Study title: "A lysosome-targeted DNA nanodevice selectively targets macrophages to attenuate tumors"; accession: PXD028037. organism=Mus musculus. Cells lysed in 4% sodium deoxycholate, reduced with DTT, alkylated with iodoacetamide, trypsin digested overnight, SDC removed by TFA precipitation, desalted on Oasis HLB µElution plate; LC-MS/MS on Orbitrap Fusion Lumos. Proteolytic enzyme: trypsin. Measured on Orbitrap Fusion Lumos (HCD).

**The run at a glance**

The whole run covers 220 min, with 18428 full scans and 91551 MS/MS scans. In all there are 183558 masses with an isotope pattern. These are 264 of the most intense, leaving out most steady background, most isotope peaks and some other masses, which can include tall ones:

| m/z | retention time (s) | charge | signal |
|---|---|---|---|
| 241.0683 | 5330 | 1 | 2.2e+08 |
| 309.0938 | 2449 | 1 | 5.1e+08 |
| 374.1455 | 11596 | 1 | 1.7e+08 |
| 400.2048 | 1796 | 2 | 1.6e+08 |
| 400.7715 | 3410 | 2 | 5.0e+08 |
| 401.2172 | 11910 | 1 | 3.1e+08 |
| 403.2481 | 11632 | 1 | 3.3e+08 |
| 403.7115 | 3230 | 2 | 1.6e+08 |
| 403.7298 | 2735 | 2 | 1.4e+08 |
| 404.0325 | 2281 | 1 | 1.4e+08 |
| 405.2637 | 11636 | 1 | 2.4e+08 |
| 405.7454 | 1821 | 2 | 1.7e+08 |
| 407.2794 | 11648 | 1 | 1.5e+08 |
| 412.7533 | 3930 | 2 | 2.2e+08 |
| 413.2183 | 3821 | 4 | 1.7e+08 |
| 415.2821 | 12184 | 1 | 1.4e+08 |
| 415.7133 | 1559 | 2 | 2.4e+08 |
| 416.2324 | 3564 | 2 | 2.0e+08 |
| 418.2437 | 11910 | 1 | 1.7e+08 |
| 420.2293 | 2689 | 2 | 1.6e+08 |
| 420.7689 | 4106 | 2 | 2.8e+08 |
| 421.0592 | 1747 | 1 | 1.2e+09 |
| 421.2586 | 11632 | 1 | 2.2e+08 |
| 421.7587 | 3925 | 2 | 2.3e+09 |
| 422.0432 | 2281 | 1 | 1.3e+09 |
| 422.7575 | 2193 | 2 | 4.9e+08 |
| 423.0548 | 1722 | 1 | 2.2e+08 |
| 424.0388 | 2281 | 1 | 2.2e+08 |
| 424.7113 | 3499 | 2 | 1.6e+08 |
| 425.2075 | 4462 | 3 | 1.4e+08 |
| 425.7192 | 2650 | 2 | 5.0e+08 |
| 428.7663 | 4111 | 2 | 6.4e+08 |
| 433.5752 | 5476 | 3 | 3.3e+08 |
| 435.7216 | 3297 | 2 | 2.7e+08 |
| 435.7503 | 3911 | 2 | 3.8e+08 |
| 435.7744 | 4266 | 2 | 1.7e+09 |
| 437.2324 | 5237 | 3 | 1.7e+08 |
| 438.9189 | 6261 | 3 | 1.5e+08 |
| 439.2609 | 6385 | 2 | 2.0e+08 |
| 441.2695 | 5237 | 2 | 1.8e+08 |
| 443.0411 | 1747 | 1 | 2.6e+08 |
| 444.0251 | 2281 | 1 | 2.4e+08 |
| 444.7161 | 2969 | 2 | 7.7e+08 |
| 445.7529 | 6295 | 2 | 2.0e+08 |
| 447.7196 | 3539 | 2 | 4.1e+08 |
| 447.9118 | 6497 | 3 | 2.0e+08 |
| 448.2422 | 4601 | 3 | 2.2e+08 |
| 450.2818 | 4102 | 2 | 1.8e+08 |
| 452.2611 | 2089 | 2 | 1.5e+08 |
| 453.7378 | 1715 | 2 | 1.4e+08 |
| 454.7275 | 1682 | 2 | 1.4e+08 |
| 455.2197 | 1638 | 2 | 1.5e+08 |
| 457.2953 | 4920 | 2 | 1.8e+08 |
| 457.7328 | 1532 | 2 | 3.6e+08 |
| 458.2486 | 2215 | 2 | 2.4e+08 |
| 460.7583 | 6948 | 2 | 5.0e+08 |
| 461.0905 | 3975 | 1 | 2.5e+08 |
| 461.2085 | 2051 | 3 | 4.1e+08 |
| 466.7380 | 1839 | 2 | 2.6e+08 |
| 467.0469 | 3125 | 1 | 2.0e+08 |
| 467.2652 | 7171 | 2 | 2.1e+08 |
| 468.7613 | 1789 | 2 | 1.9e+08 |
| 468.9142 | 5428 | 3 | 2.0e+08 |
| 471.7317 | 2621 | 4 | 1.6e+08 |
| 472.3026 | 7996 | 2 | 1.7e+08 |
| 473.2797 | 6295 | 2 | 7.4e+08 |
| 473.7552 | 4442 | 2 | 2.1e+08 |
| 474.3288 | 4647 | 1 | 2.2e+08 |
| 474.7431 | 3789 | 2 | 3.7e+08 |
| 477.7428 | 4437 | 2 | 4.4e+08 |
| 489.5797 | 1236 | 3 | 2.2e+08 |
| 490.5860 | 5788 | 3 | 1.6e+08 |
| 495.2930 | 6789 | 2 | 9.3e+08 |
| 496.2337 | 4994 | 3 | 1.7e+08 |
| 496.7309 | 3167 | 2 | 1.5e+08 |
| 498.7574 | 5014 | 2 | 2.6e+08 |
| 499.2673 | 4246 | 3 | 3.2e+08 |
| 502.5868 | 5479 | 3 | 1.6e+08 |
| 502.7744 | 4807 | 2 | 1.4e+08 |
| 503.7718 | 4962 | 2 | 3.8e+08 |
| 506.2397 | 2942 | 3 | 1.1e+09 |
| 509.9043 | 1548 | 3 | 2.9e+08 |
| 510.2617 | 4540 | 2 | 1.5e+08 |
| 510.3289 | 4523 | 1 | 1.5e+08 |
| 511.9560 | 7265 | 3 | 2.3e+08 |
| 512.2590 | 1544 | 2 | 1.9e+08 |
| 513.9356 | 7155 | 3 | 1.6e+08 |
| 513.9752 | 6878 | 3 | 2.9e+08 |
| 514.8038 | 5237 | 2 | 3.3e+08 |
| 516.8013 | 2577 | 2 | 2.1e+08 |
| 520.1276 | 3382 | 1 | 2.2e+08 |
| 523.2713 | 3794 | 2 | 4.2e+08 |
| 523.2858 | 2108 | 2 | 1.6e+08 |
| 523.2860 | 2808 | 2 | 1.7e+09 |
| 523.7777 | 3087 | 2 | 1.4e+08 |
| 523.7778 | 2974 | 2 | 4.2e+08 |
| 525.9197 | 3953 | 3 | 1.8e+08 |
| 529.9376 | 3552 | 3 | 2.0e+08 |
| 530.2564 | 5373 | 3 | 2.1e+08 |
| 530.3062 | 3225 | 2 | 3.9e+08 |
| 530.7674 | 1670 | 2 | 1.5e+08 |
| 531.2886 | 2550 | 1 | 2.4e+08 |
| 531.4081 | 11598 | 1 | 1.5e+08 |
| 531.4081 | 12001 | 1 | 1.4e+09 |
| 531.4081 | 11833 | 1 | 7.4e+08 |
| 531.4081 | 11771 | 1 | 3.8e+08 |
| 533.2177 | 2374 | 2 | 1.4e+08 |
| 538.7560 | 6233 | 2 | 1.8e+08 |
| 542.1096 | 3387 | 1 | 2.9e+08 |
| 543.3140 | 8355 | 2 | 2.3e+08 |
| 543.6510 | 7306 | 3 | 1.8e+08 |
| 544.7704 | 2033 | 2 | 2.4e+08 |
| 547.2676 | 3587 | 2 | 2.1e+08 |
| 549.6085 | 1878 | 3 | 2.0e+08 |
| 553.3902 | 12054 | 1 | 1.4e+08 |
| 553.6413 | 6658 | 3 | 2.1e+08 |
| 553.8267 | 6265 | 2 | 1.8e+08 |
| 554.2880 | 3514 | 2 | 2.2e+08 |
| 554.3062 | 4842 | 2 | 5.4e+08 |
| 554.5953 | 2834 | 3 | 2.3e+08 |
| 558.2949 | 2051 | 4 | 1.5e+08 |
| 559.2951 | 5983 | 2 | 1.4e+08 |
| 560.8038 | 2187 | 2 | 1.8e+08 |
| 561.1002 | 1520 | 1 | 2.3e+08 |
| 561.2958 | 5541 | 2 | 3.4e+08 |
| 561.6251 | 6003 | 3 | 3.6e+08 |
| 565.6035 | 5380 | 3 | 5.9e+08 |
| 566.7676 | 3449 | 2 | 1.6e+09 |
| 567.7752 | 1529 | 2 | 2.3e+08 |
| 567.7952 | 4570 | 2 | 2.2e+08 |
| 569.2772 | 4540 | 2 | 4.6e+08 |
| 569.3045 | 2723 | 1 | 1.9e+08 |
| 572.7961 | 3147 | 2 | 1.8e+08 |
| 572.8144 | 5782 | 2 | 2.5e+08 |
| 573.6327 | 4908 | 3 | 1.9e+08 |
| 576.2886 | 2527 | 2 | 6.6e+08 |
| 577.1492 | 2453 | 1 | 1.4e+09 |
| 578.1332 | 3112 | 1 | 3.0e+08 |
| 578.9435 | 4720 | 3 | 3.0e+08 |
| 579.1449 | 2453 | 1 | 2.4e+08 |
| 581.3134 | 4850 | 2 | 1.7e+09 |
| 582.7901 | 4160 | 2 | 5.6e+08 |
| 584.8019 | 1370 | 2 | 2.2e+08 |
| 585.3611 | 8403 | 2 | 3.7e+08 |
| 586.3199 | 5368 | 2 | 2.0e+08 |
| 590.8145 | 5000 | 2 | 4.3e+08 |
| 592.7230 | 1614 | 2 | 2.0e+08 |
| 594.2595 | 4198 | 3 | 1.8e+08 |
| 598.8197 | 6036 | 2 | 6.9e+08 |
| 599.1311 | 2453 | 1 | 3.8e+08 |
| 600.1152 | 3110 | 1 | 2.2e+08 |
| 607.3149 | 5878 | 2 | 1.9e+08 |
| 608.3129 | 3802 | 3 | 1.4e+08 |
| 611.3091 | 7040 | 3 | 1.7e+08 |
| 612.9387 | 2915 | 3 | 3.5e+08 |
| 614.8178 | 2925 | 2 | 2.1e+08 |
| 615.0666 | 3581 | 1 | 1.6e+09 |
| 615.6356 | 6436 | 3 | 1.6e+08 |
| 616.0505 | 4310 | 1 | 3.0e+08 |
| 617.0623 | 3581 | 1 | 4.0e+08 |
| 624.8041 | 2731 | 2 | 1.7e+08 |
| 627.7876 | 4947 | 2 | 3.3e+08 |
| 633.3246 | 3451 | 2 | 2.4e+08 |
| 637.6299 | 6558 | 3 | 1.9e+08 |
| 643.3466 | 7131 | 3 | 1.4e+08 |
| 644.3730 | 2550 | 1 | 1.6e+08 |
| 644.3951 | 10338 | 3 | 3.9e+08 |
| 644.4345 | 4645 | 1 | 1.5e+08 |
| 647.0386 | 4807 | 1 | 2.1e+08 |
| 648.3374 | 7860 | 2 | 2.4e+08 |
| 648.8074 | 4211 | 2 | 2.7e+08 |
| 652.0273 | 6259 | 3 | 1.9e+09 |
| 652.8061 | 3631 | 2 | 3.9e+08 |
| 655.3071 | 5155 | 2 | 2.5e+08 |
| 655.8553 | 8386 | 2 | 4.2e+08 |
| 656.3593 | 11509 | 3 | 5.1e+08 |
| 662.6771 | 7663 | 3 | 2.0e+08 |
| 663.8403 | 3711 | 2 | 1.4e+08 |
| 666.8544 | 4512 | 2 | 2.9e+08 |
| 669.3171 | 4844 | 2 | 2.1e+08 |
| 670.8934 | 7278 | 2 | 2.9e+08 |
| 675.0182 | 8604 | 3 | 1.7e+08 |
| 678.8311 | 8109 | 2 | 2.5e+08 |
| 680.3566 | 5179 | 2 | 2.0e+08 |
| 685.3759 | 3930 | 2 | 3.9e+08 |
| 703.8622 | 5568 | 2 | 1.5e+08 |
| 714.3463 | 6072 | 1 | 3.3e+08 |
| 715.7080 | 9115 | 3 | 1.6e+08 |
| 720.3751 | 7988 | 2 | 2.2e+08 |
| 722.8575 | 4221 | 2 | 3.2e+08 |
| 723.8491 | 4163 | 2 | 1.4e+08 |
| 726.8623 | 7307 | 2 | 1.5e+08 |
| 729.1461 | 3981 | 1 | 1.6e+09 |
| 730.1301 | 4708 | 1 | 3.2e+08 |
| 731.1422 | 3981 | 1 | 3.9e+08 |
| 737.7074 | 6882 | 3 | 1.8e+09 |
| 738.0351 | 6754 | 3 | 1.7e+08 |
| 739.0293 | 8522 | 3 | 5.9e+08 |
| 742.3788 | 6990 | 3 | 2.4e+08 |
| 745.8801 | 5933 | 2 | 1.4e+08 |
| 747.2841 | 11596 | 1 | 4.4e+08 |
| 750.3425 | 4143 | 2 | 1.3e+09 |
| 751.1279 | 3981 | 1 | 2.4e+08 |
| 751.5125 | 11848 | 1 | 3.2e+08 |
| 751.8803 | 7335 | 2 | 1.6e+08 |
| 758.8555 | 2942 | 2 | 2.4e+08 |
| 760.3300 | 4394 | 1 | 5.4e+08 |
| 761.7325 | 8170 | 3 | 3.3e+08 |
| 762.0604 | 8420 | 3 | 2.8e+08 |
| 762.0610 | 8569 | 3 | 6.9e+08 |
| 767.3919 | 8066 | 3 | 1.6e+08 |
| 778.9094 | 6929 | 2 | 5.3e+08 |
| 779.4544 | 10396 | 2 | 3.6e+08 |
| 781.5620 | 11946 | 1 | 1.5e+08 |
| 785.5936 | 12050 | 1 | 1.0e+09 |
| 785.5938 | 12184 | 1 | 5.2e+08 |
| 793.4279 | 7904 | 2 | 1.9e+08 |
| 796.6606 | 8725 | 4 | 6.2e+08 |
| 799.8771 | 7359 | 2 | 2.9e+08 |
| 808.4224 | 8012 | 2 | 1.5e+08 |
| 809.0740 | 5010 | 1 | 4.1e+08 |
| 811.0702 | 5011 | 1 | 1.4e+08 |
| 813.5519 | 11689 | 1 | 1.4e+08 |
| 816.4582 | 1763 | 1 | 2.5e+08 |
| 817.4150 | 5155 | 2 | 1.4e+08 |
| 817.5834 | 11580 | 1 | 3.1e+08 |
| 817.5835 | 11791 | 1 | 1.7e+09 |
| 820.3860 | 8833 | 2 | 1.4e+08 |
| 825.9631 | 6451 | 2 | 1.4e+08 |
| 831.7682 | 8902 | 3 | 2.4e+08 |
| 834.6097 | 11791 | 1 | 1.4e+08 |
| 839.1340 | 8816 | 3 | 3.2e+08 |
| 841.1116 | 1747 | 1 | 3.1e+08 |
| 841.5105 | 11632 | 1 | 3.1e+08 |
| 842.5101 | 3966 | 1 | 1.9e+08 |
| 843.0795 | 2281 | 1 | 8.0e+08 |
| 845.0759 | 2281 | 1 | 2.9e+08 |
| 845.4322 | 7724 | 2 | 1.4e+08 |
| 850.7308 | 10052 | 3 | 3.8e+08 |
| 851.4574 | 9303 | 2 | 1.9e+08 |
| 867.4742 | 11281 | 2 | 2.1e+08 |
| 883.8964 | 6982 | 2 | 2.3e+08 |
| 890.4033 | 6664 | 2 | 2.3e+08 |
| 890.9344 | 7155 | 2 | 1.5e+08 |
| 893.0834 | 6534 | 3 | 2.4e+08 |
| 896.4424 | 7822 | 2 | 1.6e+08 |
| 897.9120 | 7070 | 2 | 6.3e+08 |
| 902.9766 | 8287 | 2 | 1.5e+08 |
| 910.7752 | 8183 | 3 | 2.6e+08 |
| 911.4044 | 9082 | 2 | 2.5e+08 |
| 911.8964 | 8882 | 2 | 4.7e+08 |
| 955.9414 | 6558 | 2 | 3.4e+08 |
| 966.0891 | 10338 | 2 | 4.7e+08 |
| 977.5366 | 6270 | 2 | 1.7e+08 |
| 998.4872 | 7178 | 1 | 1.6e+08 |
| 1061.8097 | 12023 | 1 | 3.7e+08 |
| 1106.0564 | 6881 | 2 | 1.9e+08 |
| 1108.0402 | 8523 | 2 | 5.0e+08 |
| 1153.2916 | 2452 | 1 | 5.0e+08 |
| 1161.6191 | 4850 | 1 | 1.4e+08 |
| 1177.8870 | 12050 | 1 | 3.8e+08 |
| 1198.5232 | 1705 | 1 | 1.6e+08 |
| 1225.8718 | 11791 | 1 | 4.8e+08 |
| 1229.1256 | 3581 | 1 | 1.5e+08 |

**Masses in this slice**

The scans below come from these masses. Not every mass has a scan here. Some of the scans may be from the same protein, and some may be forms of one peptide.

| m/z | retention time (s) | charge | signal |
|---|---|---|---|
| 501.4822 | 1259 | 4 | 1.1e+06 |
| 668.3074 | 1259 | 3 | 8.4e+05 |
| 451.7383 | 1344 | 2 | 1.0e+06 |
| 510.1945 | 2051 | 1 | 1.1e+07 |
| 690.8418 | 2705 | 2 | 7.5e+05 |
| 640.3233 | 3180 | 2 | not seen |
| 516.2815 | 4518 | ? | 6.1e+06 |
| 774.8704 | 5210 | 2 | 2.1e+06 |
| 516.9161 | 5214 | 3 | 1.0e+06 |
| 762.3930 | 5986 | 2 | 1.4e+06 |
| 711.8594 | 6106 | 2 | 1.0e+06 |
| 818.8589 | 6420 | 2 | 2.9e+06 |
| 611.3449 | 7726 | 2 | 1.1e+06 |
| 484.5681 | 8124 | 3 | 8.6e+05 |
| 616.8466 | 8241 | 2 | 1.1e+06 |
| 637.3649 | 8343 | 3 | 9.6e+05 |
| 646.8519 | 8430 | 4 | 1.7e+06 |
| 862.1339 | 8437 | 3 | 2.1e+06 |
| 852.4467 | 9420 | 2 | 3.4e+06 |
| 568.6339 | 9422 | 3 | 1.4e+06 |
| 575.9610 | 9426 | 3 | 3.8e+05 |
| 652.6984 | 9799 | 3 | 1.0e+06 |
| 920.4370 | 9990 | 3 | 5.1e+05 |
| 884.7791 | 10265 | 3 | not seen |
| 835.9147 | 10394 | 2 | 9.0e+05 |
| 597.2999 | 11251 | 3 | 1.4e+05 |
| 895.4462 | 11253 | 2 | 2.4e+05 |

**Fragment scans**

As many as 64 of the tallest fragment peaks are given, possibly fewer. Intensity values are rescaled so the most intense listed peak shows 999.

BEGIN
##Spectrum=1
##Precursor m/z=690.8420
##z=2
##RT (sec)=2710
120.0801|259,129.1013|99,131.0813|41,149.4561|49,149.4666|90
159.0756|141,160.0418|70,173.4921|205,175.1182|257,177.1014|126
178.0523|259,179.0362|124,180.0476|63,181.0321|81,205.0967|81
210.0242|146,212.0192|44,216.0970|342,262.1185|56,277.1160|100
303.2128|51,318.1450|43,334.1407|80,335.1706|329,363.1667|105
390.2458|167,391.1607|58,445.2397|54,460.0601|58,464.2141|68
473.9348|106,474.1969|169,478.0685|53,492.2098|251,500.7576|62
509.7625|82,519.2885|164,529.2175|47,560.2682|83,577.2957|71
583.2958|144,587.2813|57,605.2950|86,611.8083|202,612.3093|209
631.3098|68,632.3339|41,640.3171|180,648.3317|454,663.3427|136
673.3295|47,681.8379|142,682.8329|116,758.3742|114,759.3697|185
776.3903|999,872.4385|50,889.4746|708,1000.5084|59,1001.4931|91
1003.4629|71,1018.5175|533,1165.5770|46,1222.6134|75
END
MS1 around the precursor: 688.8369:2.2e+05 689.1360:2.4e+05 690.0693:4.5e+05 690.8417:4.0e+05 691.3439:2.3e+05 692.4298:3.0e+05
Assignment: TGGFEIQEESKR - 99%
Protein: Protein mono-ADP-ribosyltransferase PARP9 (Parp9, Q8CAS9)
Identified fragments:
- 120.0801: imm F
- 131.0813: a2+
- 159.0756: b2+
- 175.1182: y1+
- 177.1014: internal GF-CO
- 205.0967: internal GF
- 216.0970: b3+
- 262.1185: internal GGF
- 277.1160: internal FE
- 303.2128: y2+
- 334.1407: internal GFE
- 335.1706: a4+
- 363.1667: b4+
- 390.2458: y3+
- 391.1607: internal GGFE
- 445.2397: y7++
- 464.2141: a5+
- 474.1969: b5-H2O+
- 492.2098: b5+
- 500.7576: y8-H2O++
- 509.7625: y8++
- 519.2885: y4+
- 577.2957: a6+
- 583.2958: y9++
- 587.2813: b6-H2O+
- 605.2950: b6+
- 611.8083: y10++
- 612.3093: y10++ 13C
- 631.3098: y5-NH3+
- 640.3171: y11++
- 648.3317: y5+
- 681.8379: precursor-H2O++
- 758.3742: y6-H2O+
- 759.3697: y6-NH3+
- 776.3903: y6+
- 889.4746: y7+
- 1000.5084: y8-H2O+
- 1001.4931: y8-NH3+
- 1018.5175: y8+
- 1165.5770: y9+
- 1222.6134: y10+

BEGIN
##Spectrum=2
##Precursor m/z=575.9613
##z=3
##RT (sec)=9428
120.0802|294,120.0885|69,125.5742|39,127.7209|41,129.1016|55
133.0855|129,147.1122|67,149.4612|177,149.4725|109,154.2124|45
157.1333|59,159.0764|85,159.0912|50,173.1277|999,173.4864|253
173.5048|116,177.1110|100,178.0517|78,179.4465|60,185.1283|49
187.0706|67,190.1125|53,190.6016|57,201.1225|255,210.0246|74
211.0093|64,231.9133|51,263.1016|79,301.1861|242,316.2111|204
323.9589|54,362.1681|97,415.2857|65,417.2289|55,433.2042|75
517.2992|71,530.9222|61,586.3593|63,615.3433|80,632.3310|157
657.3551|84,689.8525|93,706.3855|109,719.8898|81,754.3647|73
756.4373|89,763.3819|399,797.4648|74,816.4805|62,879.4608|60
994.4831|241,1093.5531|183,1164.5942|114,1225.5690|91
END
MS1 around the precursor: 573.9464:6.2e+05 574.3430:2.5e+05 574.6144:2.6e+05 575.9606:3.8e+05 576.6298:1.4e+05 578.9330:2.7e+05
Assignment: TVFDVAVDELSLNPGK plus a sodium ion in place of a proton (+21.982 Da), site not determined - 90%
Protein: Hexokinase-2 (Hk2, O08528)
Identified fragments:
- 120.0802: imm F
- 129.1016: y1-H2O+
- 147.1122: y1+
- 173.1277: a2+
- 201.1225: b2+
- 263.1016: internal FD
- 301.1861: y3+
- 615.3433: y6+
- 632.3310: y12++
- 689.8525: y13++
- 754.3647: y14-H2O++
- 763.3819: y14++
- 879.4608: y8+
- 994.4831: y9+
- 1093.5531: y10+
- 1164.5942: y11+

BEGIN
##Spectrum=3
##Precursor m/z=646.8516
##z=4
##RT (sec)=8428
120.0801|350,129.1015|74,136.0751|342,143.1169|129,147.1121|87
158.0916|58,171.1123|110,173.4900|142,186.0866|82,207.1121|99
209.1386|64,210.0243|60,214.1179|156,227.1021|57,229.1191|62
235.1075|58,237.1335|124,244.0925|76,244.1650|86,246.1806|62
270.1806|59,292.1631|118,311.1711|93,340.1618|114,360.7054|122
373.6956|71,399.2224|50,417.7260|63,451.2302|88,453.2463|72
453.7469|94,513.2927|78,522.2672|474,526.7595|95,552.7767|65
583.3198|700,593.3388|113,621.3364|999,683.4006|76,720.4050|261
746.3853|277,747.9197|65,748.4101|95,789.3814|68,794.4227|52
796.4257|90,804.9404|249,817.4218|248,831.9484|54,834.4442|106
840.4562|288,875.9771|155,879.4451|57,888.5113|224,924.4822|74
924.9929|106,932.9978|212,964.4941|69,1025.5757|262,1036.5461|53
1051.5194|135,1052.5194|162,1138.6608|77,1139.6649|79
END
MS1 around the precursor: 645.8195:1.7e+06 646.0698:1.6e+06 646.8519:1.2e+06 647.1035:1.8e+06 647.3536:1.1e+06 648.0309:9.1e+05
Assignment: HVVDAVVNAANENLLHGSGLAGSLVK - 99%
Protein: Protein mono-ADP-ribosyltransferase PARP9 (Parp9, Q8CAS9)
Identified fragments:
- 129.1015: y1-H2O+
- 147.1121: y1+
- 158.0916: internal NA-CO
- 186.0866: internal NA
- 209.1386: a2+
- 214.1179: internal VN
- 237.1335: b2+
- 244.0925: internal NE
- 246.1806: y2+
- 311.1711: b6++
- 360.7054: b7++
- 417.7260: b8++
- 451.2302: b4+
- 453.2463: b9++
- 513.2927: y11++
- 522.2672: b5+
- 593.3388: a6+
- 621.3364: b6+
- 683.4006: y14++
- 720.4050: b7+
- 747.9197: y15++
- 796.4257: y16-NH3++
- 804.9404: y16++
- 817.4218: b8-NH3+
- 831.9484: y17-NH3++
- 834.4442: b8+
- 840.4562: y17++
- 875.9771: y18++
- 888.5113: y10+
- 924.4822: y19-NH3++
- 932.9978: y19++
- 1025.5757: y11+
- 1138.6608: y12+
- 1139.6649: y12+ 13C
Likely also present: GLVEFQDVSFAYPNQPK, 3+, precursor 646.99. Ions: b2+ 171.1123, y2+ 244.1650, b3+ 270.1806, b4+ 399.2224, y5+ 583.3198, y6+ 746.3853, b7+ 789.3814, y8+ 964.4941, y9+ 1051.5194

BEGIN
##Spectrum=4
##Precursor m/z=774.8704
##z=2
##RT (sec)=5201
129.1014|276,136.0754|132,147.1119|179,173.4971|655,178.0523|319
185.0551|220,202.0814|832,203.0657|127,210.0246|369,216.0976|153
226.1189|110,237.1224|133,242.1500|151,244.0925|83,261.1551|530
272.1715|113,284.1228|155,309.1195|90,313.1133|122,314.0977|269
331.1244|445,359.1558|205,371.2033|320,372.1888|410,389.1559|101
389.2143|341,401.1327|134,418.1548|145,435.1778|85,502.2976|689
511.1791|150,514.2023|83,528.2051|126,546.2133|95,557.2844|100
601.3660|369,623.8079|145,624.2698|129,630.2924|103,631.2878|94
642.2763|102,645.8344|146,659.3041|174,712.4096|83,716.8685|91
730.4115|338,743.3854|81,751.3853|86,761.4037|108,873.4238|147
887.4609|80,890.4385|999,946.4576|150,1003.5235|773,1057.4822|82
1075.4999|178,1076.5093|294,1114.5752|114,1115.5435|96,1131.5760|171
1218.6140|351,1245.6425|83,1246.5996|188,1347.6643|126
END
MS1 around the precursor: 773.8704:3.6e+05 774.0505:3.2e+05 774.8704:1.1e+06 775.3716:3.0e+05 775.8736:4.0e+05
Assignment: SNESQLC[Carbamidomethyl]EVLQNK - 99%
Protein: Protein mono-ADP-ribosyltransferase PARP9 (Parp9, Q8CAS9)
Identified fragments:
- 129.1014: y1-H2O+
- 147.1119: y1+
- 185.0551: b2-NH3+
- 202.0814: b2+
- 216.0976: internal SQ
- 242.1500: internal QL
- 244.0925: internal NE
- 261.1551: y2+
- 313.1133: b3-H2O+
- 314.0977: b3-NH3+
- 331.1244: b3+
- 371.2033: y3-H2O+
- 372.1888: y3-NH3+
- 389.2143: y3+
- 401.1327: b4-NH3+
- 418.1548: b4+
- 502.2976: y4+
- 528.2051: b5-H2O+
- 546.2133: b5+
- 557.2844: y9-H2O++
- 601.3660: y5+
- 642.2763: b6-NH3+
- 659.3041: b6+
- 730.4115: y6+
- 873.4238: y7-NH3+
- 890.4385: y7+
- 1003.5235: y8+
- 1131.5760: y9+
- 1218.6140: y10+
- 1347.6643: y11+

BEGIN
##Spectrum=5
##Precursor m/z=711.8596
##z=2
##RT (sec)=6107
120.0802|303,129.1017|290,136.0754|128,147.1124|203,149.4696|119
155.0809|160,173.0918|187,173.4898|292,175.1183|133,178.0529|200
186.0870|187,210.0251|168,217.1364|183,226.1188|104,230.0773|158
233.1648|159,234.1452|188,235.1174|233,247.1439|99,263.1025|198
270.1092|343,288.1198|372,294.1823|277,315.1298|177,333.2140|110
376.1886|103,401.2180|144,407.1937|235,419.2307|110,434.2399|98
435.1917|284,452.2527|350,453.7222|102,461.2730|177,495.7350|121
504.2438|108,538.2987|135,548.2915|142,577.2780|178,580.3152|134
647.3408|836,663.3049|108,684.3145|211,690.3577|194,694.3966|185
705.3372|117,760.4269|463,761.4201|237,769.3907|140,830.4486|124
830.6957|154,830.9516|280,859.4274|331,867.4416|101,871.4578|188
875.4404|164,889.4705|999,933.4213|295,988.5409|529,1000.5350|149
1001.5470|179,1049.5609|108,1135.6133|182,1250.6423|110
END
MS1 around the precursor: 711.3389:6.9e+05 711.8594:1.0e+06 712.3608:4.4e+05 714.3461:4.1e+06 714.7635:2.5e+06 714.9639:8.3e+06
Assignment: ATDFVEIGEQVSK - 99%
Protein: Sterile alpha motif domain-containing protein 9-like (Samd9l, Q69Z37)
Identified fragments:
- 120.0802: imm F
- 129.1017: y1-H2O+
- 147.1124: y1+
- 155.0809: b2-H2O+
- 173.0918: b2+
- 234.1452: y2+
- 247.1439: internal FV
- 263.1025: internal DF
- 270.1092: b3-H2O+
- 288.1198: b3+
- 315.1298: internal GEQ
- 333.2140: y3+
- 376.1886: internal FVE
- 407.1937: a4+
- 435.1917: b4+
- 461.2730: y4+
- 647.3408: y6+
- 663.3049: b6+
- 760.4269: y7+
- 871.4578: y8-H2O+
- 889.4705: y8+
- 988.5409: y9+
- 1135.6133: y10+
- 1250.6423: y11+

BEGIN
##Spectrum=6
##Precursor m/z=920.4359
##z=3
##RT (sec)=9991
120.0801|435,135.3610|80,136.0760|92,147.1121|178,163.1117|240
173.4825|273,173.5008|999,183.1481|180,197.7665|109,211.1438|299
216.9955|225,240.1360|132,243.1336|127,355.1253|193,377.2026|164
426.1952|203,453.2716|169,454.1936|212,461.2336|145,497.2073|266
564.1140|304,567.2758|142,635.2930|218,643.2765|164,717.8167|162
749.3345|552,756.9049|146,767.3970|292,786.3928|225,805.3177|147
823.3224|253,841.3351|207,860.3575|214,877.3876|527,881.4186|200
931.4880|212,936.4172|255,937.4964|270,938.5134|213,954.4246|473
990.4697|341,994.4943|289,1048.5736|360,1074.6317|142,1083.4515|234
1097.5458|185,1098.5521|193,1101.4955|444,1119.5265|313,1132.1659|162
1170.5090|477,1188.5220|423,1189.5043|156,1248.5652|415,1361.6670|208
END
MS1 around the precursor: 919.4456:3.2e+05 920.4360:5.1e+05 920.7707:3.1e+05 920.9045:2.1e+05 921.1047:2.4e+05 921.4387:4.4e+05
Assignment: EHGAETDTLFSPLIEELQNEETEK - 99%
Protein: Sterile alpha motif domain-containing protein 9-like (Samd9l, Q69Z37)
Identified fragments:
- 120.0801: imm F
- 147.1121: y1+
- 183.1481: internal PL-CO
- 211.1438: internal PL
- 243.1336: internal IE
- 377.2026: y3+
- 453.2716: internal PLIE
- 635.2930: y5+
- 643.2765: b12++
- 749.3345: y6+
- 786.3928: y13++
- 823.3224: b8-H2O+
- 841.3351: b8+
- 860.3575: y7-NH3+
- 877.3876: y7+
- 936.4172: b9-H2O+
- 954.4246: b9+
- 990.4697: y8+
- 1101.4955: b10+
- 1119.5265: y9+
- 1170.5090: b11-H2O+
- 1188.5220: b11+
- 1248.5652: y10+
- 1361.6670: y11+

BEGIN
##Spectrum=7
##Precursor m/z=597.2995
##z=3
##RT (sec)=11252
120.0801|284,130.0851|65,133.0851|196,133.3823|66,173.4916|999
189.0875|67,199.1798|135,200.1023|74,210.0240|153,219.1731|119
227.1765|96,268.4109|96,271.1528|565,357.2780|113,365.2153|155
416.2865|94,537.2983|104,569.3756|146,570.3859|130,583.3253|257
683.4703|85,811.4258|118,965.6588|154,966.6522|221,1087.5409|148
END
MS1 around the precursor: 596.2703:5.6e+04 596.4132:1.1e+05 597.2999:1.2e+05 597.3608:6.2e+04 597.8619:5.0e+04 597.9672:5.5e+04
Assignment: STAAQIMFEEVFAFAK - 90%
Protein: Protein mono-ADP-ribosyltransferase PARP9 (Parp9, Q8CAS9)
Identified fragments:
- 120.0801: imm F
- 130.0851: y1-NH3+
- 189.0875: b2+
- 365.2153: y3+
- 583.3253: y5+
- 811.4258: y7+
- 1087.5409: y9+

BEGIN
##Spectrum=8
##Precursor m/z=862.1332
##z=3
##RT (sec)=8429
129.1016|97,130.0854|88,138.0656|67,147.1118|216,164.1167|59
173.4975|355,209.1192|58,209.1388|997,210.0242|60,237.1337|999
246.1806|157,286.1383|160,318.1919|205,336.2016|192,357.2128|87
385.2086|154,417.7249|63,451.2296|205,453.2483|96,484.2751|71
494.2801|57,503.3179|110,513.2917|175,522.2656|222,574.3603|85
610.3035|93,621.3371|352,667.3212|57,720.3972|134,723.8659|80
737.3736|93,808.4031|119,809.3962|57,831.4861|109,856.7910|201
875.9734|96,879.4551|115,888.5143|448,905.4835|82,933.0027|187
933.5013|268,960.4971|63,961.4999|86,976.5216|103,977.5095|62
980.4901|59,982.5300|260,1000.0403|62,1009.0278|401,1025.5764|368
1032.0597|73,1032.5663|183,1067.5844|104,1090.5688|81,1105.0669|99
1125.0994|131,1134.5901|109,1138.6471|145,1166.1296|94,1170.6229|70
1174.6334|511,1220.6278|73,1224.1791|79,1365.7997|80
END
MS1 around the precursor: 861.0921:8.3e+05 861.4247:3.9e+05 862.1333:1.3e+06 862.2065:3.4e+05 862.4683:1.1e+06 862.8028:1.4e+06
The same neutral mass as scan 3, in a different charge state and at about the same time. Shared peaks include scan 3's y1+, y2+, y10+, y11+, y11++, y12+, y18++ and y19++.
Assignment: HVVDAVVNAANENLLHGSGLAGSLVK - 99%
Protein: Protein mono-ADP-ribosyltransferase PARP9 (Parp9, Q8CAS9)
Identified fragments:
- 129.1016: y1-H2O+
- 130.0854: y1-NH3+
- 147.1118: y1+
- 209.1388: a2+
- 237.1337: b2+
- 246.1806: y2+
- 286.1383: internal VDA
- 318.1919: b3-H2O+
- 336.2016: b3+
- 357.2128: internal GSLV
- 385.2086: internal VVDA
- 417.7249: b8++
- 451.2296: b4+
- 453.2483: b9++
- 503.3179: y5+
- 513.2917: y11++
- 522.2656: b5+
- 574.3603: y6+
- 610.3035: b12++
- 621.3371: b6+
- 667.3212: b13++
- 720.3972: b7+
- 723.8659: b14++
- 831.4861: y9+
- 875.9734: y18++
- 888.5143: y10+
- 905.4835: b9+
- 933.0027: y19++
- 933.5013: y19++ 13C
- 976.5216: b10+
- 982.5300: y20++
- 1025.5764: y11+
- 1032.0597: y21++
- 1067.5844: y22++
- 1090.5688: b11+
- 1105.0669: b23-NH3++
- 1125.0994: y23++
- 1138.6471: y12+
- 1166.1296: y24-NH3++
- 1174.6334: y24++
- 1224.1791: y25++
- 1365.7997: y14+

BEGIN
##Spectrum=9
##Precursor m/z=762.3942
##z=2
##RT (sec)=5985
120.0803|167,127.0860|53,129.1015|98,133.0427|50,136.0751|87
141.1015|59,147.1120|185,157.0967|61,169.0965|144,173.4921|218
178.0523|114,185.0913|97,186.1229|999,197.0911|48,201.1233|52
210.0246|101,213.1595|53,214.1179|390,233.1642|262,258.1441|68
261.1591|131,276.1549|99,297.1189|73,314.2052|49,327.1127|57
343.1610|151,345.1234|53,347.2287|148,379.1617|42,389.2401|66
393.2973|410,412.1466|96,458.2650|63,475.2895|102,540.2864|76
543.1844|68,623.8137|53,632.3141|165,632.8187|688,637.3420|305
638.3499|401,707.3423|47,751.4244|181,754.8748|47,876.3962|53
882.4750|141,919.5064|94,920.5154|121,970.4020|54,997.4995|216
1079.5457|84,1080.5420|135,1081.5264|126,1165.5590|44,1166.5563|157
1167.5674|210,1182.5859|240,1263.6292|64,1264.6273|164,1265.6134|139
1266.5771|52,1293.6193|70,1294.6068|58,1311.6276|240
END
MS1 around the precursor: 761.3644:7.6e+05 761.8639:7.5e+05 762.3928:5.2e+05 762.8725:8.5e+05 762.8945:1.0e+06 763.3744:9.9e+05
Assignment: FLPSC[Carbamidomethyl]GSSSVILEK - 99%
Protein: Sterile alpha motif domain-containing protein 9-like (Samd9l, Q69Z37)
Identified fragments:
- 120.0803: imm F
- 129.1015: y1-H2O+
- 133.0427: imm C(cam)
- 147.1120: y1+
- 233.1642: a2+
- 258.1441: y2-H2O+
- 261.1591: b2+
- 276.1549: y2+
- 389.2401: y3+
- 632.3141: y12++
- 919.5064: y9+
- 1079.5457: y10+
- 1166.5563: y11+
- 1167.5674: y11+ 13C
- 1263.6292: y12+
Likely also present: NVEGQDMLYQSLK, 2+, precursor 762.87. Ions: b2+ 214.1179, b3+ 343.1610, y3+ 347.2287, y4+ 475.2895, y5+ 638.3499, y7+ 882.4750, y8+ 997.4995, y10+ 1182.5859, y11+ 1311.6276

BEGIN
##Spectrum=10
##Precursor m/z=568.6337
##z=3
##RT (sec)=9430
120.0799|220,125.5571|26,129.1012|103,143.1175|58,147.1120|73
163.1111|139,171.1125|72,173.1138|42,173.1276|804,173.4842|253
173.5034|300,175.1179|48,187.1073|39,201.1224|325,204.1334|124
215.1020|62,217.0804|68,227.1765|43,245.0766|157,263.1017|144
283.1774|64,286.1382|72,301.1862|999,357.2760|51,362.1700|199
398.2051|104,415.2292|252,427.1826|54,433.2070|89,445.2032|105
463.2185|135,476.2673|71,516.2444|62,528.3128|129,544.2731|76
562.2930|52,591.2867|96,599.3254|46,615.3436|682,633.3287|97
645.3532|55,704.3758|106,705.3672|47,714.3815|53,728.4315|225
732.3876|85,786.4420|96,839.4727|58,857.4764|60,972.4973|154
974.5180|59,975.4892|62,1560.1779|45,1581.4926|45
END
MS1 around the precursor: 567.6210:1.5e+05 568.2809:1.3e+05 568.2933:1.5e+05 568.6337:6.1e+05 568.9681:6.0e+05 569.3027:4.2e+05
Relative to scan 2, this peptide measures about 21.98 Da lighter. The peaks in common include that scan's b2+, y1+, y3+ and y6+. Shifted by that mass: scan 2's y8+ to 857.4764, y9+ to 972.4973.
Assignment: TVFDVAVDELSLNPGK - 99%
Protein: Hexokinase-2 (Hk2, O08528)
Identified fragments:
- 120.0799: imm F
- 129.1012: y1-H2O+
- 143.1175: internal VA-CO
- 147.1120: y1+
- 171.1125: internal VA
- 173.1276: a2+
- 187.1073: y2-NH3+
- 201.1224: b2+
- 204.1334: y2+
- 215.1020: internal DV
- 217.0804: internal DE-CO
- 245.0766: internal DE
- 263.1017: internal FD
- 283.1774: y3-H2O+
- 286.1382: internal DVA
- 301.1862: y3+
- 362.1700: internal VFD
- 398.2051: y4-NH3+
- 415.2292: y4+
- 433.2070: internal FDVA
- 445.2032: b4-H2O+
- 463.2185: b4+
- 528.3128: y5+
- 544.2731: b5-H2O+
- 562.2930: b5+
- 615.3436: y6+
- 633.3287: b6+
- 714.3815: b7-H2O+
- 728.4315: y7+
- 732.3876: b7+
- 839.4727: y8-H2O+
- 857.4764: y8+
- 972.4973: y9+

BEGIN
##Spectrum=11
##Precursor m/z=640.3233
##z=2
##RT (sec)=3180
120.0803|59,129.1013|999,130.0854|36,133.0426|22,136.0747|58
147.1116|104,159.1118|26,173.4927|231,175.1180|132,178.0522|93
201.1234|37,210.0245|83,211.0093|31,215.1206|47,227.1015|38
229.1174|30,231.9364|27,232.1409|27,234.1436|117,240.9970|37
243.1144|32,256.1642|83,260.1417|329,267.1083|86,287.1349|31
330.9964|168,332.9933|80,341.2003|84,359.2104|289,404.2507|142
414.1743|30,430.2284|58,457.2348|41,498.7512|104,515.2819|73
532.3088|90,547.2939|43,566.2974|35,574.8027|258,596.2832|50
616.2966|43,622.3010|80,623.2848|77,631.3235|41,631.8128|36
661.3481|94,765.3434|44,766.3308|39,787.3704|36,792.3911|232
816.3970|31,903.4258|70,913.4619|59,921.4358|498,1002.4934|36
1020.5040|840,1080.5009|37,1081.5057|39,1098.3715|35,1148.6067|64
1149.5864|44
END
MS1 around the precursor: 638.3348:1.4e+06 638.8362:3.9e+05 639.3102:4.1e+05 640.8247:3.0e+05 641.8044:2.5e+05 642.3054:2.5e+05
Assignment: MKVEMEQGLSK - 99%
Protein: Hexokinase-2 (Hk2, O08528)
Identified fragments:
- 129.1013: y1-H2O+
- 130.0854: y1-NH3+
- 147.1116: y1+
- 201.1234: internal LS
- 229.1174: internal VE
- 234.1436: y2+
- 243.1144: b2-NH3+
- 260.1417: b2+
- 341.2003: b3-H2O+
- 359.2104: b3+
- 404.2507: y4+
- 515.2819: y5-NH3+
- 532.3088: y5+
- 574.8027: y10++
- 631.3235: precursor-H2O++
- 631.8128: precursor-NH3++
- 661.3481: y6+
- 792.3911: y7+
- 903.4258: y8-H2O+
- 921.4358: y8+
- 1002.4934: y9-H2O+
- 1020.5040: y9+
- 1148.6067: y10+

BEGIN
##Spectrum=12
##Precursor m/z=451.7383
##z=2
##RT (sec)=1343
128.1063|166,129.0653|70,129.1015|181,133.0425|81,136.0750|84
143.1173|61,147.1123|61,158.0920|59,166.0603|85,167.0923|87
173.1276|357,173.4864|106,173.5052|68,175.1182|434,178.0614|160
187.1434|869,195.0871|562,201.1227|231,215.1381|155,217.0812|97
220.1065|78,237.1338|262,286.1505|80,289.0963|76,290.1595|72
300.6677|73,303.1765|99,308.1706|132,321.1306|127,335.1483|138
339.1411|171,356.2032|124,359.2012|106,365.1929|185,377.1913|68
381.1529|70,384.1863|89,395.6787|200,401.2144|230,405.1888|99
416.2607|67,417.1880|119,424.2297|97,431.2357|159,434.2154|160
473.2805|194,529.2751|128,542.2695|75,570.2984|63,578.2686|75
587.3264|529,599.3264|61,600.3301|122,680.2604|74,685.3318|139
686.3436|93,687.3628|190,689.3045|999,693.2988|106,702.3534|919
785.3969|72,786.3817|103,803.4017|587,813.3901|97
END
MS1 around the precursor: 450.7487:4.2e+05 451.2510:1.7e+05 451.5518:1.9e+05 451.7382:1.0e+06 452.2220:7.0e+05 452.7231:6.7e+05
Assignment: VTDNGLQR - 99%
Protein: Hexokinase-2 (Hk2, O08528)
Identified fragments:
- 158.0920: y1-NH3+
- 173.1276: a2+
- 175.1182: y1+
- 201.1227: b2+
- 286.1505: y2-NH3+
- 303.1765: y2+
- 416.2607: y3+
- 473.2805: y4+
- 570.2984: y5-NH3+
- 587.3264: y5+
- 685.3318: y6-NH3+
- 702.3534: y6+
- 785.3969: y7-H2O+
- 786.3817: y7-NH3+
- 803.4017: y7+

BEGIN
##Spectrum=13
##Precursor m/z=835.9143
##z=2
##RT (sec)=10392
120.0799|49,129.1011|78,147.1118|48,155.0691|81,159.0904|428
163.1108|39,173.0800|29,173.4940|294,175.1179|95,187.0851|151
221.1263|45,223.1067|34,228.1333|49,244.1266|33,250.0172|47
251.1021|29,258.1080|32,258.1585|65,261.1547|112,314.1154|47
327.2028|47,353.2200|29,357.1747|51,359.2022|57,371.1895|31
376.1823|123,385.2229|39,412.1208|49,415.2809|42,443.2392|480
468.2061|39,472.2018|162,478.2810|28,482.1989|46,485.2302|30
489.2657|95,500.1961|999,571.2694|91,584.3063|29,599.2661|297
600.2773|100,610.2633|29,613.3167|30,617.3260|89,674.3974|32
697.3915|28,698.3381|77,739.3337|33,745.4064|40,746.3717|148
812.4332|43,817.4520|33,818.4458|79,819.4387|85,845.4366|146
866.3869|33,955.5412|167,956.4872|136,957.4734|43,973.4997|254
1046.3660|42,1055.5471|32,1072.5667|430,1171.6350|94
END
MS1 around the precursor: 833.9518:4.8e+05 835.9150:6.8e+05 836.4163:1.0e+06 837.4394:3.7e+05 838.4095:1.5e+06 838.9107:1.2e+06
Assignment: C[Pyro-carbamidomethyl]GLWVVQVEQIDNK - 70%
Protein: Protein mono-ADP-ribosyltransferase PARP9 (Parp9, Q8CAS9), if the peptide is right
Identified fragments:
- 129.1011: y1-H2O+
- 147.1118: y1+
- 159.0904: imm W
- 228.1333: internal VQ
- 244.1266: y2-NH3+
- 258.1080: internal EQ
- 261.1547: y2+
- 314.1154: b3+
- 327.2028: internal VVQ
- 357.1747: internal QVE
- 371.1895: internal EQI
- 376.1823: y3+
- 385.2229: internal WVV
- 472.2018: a4+
- 489.2657: y4+
- 500.1961: b4+
- 571.2694: a5+
- 599.2661: b5+
- 617.3260: y5+
- 698.3381: b6+
- 746.3717: y6+
- 845.4366: y7+
- 973.4997: y8+
- 1055.5471: y9-NH3+
- 1072.5667: y9+
- 1171.6350: y10+

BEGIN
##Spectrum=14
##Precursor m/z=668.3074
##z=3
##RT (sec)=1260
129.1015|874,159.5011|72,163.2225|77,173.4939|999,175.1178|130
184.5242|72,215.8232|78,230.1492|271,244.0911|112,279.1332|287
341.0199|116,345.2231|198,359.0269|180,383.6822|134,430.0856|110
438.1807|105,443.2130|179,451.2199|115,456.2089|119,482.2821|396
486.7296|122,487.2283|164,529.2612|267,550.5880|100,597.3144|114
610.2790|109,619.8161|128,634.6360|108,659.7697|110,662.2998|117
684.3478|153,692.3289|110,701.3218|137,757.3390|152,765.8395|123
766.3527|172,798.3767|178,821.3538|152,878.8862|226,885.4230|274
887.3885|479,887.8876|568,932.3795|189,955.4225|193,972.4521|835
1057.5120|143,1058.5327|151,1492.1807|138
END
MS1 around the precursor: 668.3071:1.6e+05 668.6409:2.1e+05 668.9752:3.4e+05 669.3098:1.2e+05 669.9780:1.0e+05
Assignment: TKNEEENSVSSNSDHGLR - 99%
Protein: Sterile alpha motif domain-containing protein 9-like (Samd9l, Q69Z37)
Identified fragments:
- 175.1178: y1+
- 230.1492: b2+
- 244.0911: internal NE
- 345.2231: y3+
- 443.2130: y8++
- 456.2089: b4-NH3+
- 482.2821: y4+
- 486.7296: y9++
- 597.3144: y5+
- 662.2998: precursor-H2O+++
- 684.3478: y6+
- 692.3289: y13-H2O++
- 701.3218: y13++
- 757.3390: y14-NH3++
- 765.8395: y14++
- 798.3767: y7+
- 821.3538: y15-H2O++
- 878.8862: y16-NH3++
- 885.4230: y8+
- 887.3885: y16++
- 887.8876: y16++ 13C
- 932.3795: b8+
- 955.4225: y9-NH3+
- 972.4521: y9+

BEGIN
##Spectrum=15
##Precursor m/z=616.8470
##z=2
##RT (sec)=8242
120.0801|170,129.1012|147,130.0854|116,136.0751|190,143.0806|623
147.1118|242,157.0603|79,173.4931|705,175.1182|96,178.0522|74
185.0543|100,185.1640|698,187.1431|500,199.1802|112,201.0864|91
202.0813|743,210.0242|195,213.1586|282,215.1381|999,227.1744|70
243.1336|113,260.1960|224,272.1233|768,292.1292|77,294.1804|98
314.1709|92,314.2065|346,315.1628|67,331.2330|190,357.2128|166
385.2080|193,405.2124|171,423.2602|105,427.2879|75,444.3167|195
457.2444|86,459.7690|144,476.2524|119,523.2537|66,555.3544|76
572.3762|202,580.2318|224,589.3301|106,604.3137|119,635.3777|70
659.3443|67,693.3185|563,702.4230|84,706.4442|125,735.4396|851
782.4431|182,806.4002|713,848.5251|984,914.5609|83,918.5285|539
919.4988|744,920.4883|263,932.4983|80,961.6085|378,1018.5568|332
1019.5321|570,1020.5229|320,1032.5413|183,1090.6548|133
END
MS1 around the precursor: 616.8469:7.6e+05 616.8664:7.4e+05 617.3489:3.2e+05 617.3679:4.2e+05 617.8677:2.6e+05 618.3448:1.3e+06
Assignment: TLVIILNC[Carbamidomethyl]MR - 99%
Protein: Sterile alpha motif domain-containing protein 9-like (Samd9l, Q69Z37)
Identified fragments:
- 175.1182: y1+
- 187.1431: a2+
- 215.1381: b2+
- 314.2065: b3+
- 427.2879: b4+
- 580.2318: y4+
- 693.3185: y5+
- 806.4002: y6+
- 1018.5568: y8+
Likely also present: AAEILYQLALK, 2+, precursor 616.87. Ions: b2+ 143.0806, y1+ 147.1118, y2+ 260.1960, b3+ 272.1233, y3+ 331.2330, b4+ 385.2080, y4+ 444.3167, y5+ 572.3762, y6+ 735.4396, y7+ 848.5251, y8+ 961.6085, y9+ 1090.6548

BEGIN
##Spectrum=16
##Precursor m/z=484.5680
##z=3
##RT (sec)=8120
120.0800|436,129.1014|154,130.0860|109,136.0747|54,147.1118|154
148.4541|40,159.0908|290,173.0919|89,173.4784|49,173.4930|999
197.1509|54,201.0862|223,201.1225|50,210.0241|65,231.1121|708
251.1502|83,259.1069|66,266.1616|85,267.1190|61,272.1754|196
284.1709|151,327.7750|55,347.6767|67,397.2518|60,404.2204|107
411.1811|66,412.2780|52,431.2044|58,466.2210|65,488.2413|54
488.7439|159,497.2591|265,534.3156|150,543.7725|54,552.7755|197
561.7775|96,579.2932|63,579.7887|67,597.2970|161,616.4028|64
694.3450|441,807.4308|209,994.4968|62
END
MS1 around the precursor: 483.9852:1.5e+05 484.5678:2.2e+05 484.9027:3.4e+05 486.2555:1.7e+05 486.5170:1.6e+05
Assignment: [Gln->pyro-Glu]-QFAEWIC[Carbamidomethyl]HLHK - 99%
Protein: Exosome RNA helicase MTR4 (Mtrex, Q9CZU3)
Identified fragments:
- 120.0800: imm F
- 129.1014: y1-H2O+
- 130.0860: y1-NH3+
- 147.1118: y1+
- 159.0908: imm W
- 173.0919: internal AE-CO
- 201.0862: internal AE
- 231.1121: a2+
- 251.1502: internal HL
- 259.1069: b2+
- 266.1616: y2-H2O+
- 284.1709: y2+
- 347.6767: y5++
- 397.2518: y3+
- 404.2204: y6++
- 411.1811: internal IC[Carbamidomethyl]H
- 488.7439: y7-NH3++
- 497.2591: y7++
- 534.3156: y4+
- 552.7755: y8-H2O++
- 561.7775: y8++
- 597.2970: y9++
- 694.3450: y5+
- 807.4308: y6+

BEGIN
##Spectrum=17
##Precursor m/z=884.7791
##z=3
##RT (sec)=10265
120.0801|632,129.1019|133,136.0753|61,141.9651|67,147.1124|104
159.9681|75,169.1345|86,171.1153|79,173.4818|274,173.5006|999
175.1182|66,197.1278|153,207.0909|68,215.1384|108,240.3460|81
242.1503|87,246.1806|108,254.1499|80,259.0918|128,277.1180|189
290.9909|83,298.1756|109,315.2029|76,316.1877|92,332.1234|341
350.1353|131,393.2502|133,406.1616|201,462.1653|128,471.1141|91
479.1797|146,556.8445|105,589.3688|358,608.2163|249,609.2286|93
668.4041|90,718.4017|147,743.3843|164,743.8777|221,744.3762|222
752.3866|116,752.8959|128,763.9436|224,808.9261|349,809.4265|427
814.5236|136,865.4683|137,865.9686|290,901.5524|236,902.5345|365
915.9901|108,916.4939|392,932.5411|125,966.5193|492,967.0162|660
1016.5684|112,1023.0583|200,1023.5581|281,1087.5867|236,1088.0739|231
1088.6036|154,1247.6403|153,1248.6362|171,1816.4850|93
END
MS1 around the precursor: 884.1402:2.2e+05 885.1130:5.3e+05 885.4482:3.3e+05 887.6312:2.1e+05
Assignment: DSFEELTTLIQQC[Carbamidomethyl]ADSPKPVFVK - 99%
Protein: Sterile alpha motif domain-containing protein 9-like (Samd9l, Q69Z37)
Identified fragments:
- 120.0801: imm F
- 129.1019: y1-H2O+
- 147.1124: y1+
- 197.1278: y3++
- 246.1806: y2+
- 298.1756: internal LTT-H2O
- 316.1877: internal LTT
- 332.1234: b3-H2O+
- 350.1353: b3+
- 393.2502: y3+
- 406.1616: internal FEE
- 479.1797: b4+
- 589.3688: y5+
- 608.2163: b5+
- 743.3843: y13-H2O++
- 743.8777: y13-NH3++
- 744.3762: y13-NH3++ 13C
- 752.3866: y13++
- 808.9261: y14++
- 809.4265: y14++ 13C
- 814.5236: y7+
- 865.4683: y15++
- 901.5524: y8+
- 915.9901: y16++
- 966.5193: y17++
- 967.0162: y17++ 13C
- 1016.5684: y9+
- 1023.0583: y18++
- 1023.5581: y18++ 13C
- 1087.5867: y19++
- 1247.6403: y11+
- 1248.6362: y11+ 13C

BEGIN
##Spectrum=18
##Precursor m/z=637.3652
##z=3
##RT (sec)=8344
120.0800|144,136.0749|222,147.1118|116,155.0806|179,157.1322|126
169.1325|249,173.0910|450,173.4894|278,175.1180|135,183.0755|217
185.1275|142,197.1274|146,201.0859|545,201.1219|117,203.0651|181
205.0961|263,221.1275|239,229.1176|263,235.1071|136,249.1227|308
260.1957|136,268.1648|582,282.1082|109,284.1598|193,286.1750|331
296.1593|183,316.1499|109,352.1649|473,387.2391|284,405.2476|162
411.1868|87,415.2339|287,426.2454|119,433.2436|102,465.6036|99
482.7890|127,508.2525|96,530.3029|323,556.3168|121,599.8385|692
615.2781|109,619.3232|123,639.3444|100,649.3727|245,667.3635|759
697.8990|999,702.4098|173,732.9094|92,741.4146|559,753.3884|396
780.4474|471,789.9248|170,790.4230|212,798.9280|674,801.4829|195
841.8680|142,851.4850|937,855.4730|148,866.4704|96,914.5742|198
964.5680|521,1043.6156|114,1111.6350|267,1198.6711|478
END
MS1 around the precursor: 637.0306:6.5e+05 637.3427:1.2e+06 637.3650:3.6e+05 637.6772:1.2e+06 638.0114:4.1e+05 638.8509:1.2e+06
Assignment: HSISTLNIELVNNTILK with an M+1 precursor - 90%
Protein: Sterile alpha motif domain-containing protein 9-like (Samd9l, Q69Z37)
Identified fragments:
- 147.1118: y1+
- 260.1957: y2+
- 286.1750: y5-NH3++
- 508.2525: b5-H2O+
- 639.3444: b6+
- 702.4098: y6+
- 753.3884: b7+
- 801.4829: y7+
- 866.4704: b8+
- 914.5742: y8+
- 1043.6156: y9+

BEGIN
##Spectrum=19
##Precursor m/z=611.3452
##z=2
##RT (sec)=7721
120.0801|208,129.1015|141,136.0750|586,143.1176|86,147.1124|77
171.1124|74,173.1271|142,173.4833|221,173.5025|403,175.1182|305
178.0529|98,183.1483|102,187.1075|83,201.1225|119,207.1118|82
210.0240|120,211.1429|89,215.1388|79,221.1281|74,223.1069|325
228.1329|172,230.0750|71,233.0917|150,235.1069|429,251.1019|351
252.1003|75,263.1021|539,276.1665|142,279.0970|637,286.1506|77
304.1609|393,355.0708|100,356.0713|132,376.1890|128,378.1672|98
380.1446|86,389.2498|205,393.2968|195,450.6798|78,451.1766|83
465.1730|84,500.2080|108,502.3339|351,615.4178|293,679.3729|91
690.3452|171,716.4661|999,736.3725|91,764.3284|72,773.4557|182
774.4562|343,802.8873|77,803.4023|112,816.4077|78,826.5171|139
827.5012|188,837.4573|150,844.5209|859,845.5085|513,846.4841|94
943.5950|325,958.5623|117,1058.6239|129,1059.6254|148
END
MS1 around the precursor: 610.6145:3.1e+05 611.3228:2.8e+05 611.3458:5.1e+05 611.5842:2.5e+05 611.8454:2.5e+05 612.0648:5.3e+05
Assignment: YDVQTLLLTR - 99%
Protein: Sterile alpha motif domain-containing protein 9-like (Samd9l, Q69Z37)
Identified fragments:
- 136.0750: imm Y
- 175.1182: y1+
- 215.1388: internal TL
- 228.1329: internal VQ
- 251.1019: a2+
- 276.1665: y2+
- 279.0970: b2+
- 378.1672: b3+
- 389.2498: y3+
- 502.3339: y4+
- 615.4178: y5+
- 716.4661: y6+
- 816.4077: b7-NH3+
- 826.5171: y7-H2O+
- 827.5012: y7-NH3+
- 844.5209: y7+
- 943.5950: y8+
- 1058.6239: y9+
- 1059.6254: y9+ 13C

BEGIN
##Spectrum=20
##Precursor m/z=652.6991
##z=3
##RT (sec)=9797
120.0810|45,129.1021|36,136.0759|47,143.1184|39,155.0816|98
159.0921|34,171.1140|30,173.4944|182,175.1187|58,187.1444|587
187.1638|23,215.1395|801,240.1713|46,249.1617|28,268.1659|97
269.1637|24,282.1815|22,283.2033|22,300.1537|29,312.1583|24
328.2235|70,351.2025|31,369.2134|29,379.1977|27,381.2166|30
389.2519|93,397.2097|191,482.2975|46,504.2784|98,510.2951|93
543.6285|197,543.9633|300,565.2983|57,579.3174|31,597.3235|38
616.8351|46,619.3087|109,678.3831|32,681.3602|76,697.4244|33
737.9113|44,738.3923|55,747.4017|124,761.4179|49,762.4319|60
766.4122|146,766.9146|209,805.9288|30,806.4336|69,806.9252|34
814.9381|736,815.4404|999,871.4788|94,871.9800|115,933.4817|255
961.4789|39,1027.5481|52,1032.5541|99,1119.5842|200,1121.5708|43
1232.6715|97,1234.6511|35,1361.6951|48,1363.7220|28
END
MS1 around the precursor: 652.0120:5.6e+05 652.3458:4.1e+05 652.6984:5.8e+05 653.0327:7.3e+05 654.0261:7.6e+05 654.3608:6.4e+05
Assignment: TLIPGIELSVWKDDLTR - 99%
Protein: Protein mono-ADP-ribosyltransferase PARP9 (Parp9, Q8CAS9)
Identified fragments:
- 143.1184: internal GI-CO
- 155.0816: internal PG
- 159.0921: imm W
- 171.1140: internal GI
- 175.1187: y1+
- 187.1444: a2+
- 215.1395: b2+
- 268.1659: internal IPG
- 300.1537: internal GIE
- 328.2235: b3+
- 389.2519: y3+
- 397.2097: internal PGIE
- 482.2975: b5+
- 504.2784: y4+
- 510.2951: internal PGIEL
- 543.6285: y14+++
- 543.9633: y14+++ 13C
- 597.3235: internal PGIELS
- 616.8351: y10++
- 619.3087: y5+
- 681.3602: y11++
- 747.4017: y6+
- 766.4122: y13++
- 766.9146: y13++ 13C
- 805.9288: y14-H2O++
- 806.4336: y14-NH3++
- 814.9381: y14++
- 815.4404: y14++ 13C
- 871.4788: y15++
- 871.9800: y15++ 13C
- 933.4817: y7+
- 1032.5541: y8+
- 1119.5842: y9+
- 1232.6715: y10+
- 1361.6951: y11+

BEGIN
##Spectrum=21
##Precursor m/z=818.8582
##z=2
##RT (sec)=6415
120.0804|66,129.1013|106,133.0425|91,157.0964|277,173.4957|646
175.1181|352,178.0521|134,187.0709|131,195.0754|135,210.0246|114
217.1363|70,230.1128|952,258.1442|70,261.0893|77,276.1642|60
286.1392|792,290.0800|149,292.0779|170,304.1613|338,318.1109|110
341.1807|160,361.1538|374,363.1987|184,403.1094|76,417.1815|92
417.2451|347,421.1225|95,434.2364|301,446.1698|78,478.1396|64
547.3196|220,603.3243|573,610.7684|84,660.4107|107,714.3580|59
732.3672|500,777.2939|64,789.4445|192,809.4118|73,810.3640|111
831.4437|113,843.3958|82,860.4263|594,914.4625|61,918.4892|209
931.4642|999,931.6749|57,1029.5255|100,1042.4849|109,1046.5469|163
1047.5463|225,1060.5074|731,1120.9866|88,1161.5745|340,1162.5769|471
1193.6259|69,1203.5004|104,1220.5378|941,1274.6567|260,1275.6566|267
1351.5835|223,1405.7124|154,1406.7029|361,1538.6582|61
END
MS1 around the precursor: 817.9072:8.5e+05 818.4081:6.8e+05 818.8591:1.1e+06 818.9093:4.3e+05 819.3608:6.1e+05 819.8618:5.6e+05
Assignment: VGEMC[Carbamidomethyl]EAQEWIER - 99%
Protein: Protein mono-ADP-ribosyltransferase PARP9 (Parp9, Q8CAS9)
Identified fragments:
- 129.1013: a2+
- 133.0425: imm C(cam)
- 157.0964: b2+
- 175.1181: y1+
- 187.0709: internal GE
- 258.1442: a3+
- 261.0893: internal EM
- 286.1392: b3+
- 290.0800: internal C[Carbamidomethyl]E
- 292.0779: internal MC[Carbamidomethyl]
- 304.1613: y2+
- 318.1109: internal GEM
- 403.1094: internal EMC[Carbamidomethyl]-H2O
- 417.1815: b4+
- 417.2451: y3+
- 421.1225: internal EMC[Carbamidomethyl]
- 478.1396: internal GEMC[Carbamidomethyl]
- 603.3243: y4+
- 610.7684: y9++
- 714.3580: y5-H2O+
- 732.3672: y5+
- 777.2939: b7+
- 843.3958: y6-NH3+
- 860.4263: y6+
- 931.4642: y7+
- 1042.4849: y8-H2O+
- 1060.5074: y8+
- 1203.5004: y9-NH3+
- 1220.5378: y9+
- 1351.5835: y10+

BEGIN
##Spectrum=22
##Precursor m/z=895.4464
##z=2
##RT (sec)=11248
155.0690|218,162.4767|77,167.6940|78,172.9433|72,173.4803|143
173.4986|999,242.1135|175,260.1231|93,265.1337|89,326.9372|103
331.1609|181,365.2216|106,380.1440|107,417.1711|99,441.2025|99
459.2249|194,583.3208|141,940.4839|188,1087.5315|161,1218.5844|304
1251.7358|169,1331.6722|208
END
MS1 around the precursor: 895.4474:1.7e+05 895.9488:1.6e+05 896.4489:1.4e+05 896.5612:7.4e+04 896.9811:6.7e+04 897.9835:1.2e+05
Same neutral mass as scan 7, at another charge and at about the same time. Recurring here: that scan's y3+, y5+ and y9+.
Assignment: STAAQIMFEEVFAFAK - 99%
Protein: Protein mono-ADP-ribosyltransferase PARP9 (Parp9, Q8CAS9)
Identified fragments:
- 242.1135: b3-H2O+
- 260.1231: b3+
- 331.1609: b4+
- 365.2216: y3+
- 441.2025: b5-H2O+
- 459.2249: b5+
- 583.3208: y5+
- 940.4839: y8+
- 1087.5315: y9+
- 1218.5844: y10+
- 1331.6722: y11+

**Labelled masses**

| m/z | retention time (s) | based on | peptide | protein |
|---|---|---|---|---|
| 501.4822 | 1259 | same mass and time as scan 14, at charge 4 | TKNEEENSVSSNSDHGLR | Samd9l |
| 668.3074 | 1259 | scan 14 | TKNEEENSVSSNSDHGLR | Samd9l |
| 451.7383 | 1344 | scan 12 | VTDNGLQR | Hk2 |
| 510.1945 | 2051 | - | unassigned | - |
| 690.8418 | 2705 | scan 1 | TGGFEIQEESKR | Parp9 |
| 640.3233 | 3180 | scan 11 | MKVEMEQGLSK | Hk2 |
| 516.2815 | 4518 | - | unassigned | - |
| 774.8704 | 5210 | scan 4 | SNESQLC[Carbamidomethyl]EVLQNK | Parp9 |
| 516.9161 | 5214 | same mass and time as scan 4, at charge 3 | SNESQLC[Carbamidomethyl]EVLQNK | Parp9 |
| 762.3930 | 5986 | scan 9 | FLPSC[Carbamidomethyl]GSSSVILEK | Samd9l |
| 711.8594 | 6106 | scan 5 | ATDFVEIGEQVSK | Samd9l |
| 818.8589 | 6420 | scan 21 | VGEMC[Carbamidomethyl]EAQEWIER | Parp9 |
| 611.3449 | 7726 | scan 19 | YDVQTLLLTR | Samd9l |
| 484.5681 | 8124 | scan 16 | [Gln->pyro-Glu]-QFAEWIC[Carbamidomethyl]HLHK | Mtrex |
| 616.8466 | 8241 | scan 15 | TLVIILNC[Carbamidomethyl]MR | Samd9l |
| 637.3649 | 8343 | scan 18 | HSISTLNIELVNNTILK with an M+1 precursor | Samd9l |
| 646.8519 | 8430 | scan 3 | HVVDAVVNAANENLLHGSGLAGSLVK | Parp9 |
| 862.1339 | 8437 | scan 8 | HVVDAVVNAANENLLHGSGLAGSLVK | Parp9 |
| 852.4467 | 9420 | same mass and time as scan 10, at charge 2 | TVFDVAVDELSLNPGK | Hk2 |
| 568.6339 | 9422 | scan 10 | TVFDVAVDELSLNPGK | Hk2 |
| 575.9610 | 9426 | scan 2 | TVFDVAVDELSLNPGK and a sodium ion in place of a proton (+21.982 Da), position not fixed by the fragments | Hk2 |
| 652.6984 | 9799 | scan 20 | TLIPGIELSVWKDDLTR | Parp9 |
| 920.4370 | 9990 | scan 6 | EHGAETDTLFSPLIEELQNEETEK | Samd9l |
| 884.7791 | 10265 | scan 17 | DSFEELTTLIQQC[Carbamidomethyl]ADSPKPVFVK | Samd9l |
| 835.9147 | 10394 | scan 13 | C[Pyro-carbamidomethyl]GLWVVQVEQIDNK (uncertain) | Parp9, if the peptide is right |
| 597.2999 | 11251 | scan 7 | STAAQIMFEEVFAFAK | Parp9 |
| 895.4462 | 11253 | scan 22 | STAAQIMFEEVFAFAK | Parp9 |

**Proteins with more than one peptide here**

- Scans 1, 3, 4, 7, 8, 20, 21 and 22: 6 peptides of Protein mono-ADP-ribosyltransferase PARP9 (Parp9, Q8CAS9). These scans cover residues 77-89, 115-169, 445-460 and 532-544 of its 866 residues. Scan 13 may belong here too.
- Scans 2, 10, 11 and 12: 3 peptides of Hexokinase-2 (Hk2, O08528). These scans cover residues 97-104, 491-501 and 723-738 of its 917 residues.
- Scans 5, 6, 9, 14, 15, 17, 18 and 19: 8 peptides of Sterile alpha motif domain-containing protein 9-like (Samd9l, Q69Z37). These scans cover residues 103-120, 598-614, 625-638, 704-726, 762-774, 823-832, 1024-1033 and 1037-1060 of its 1561 residues.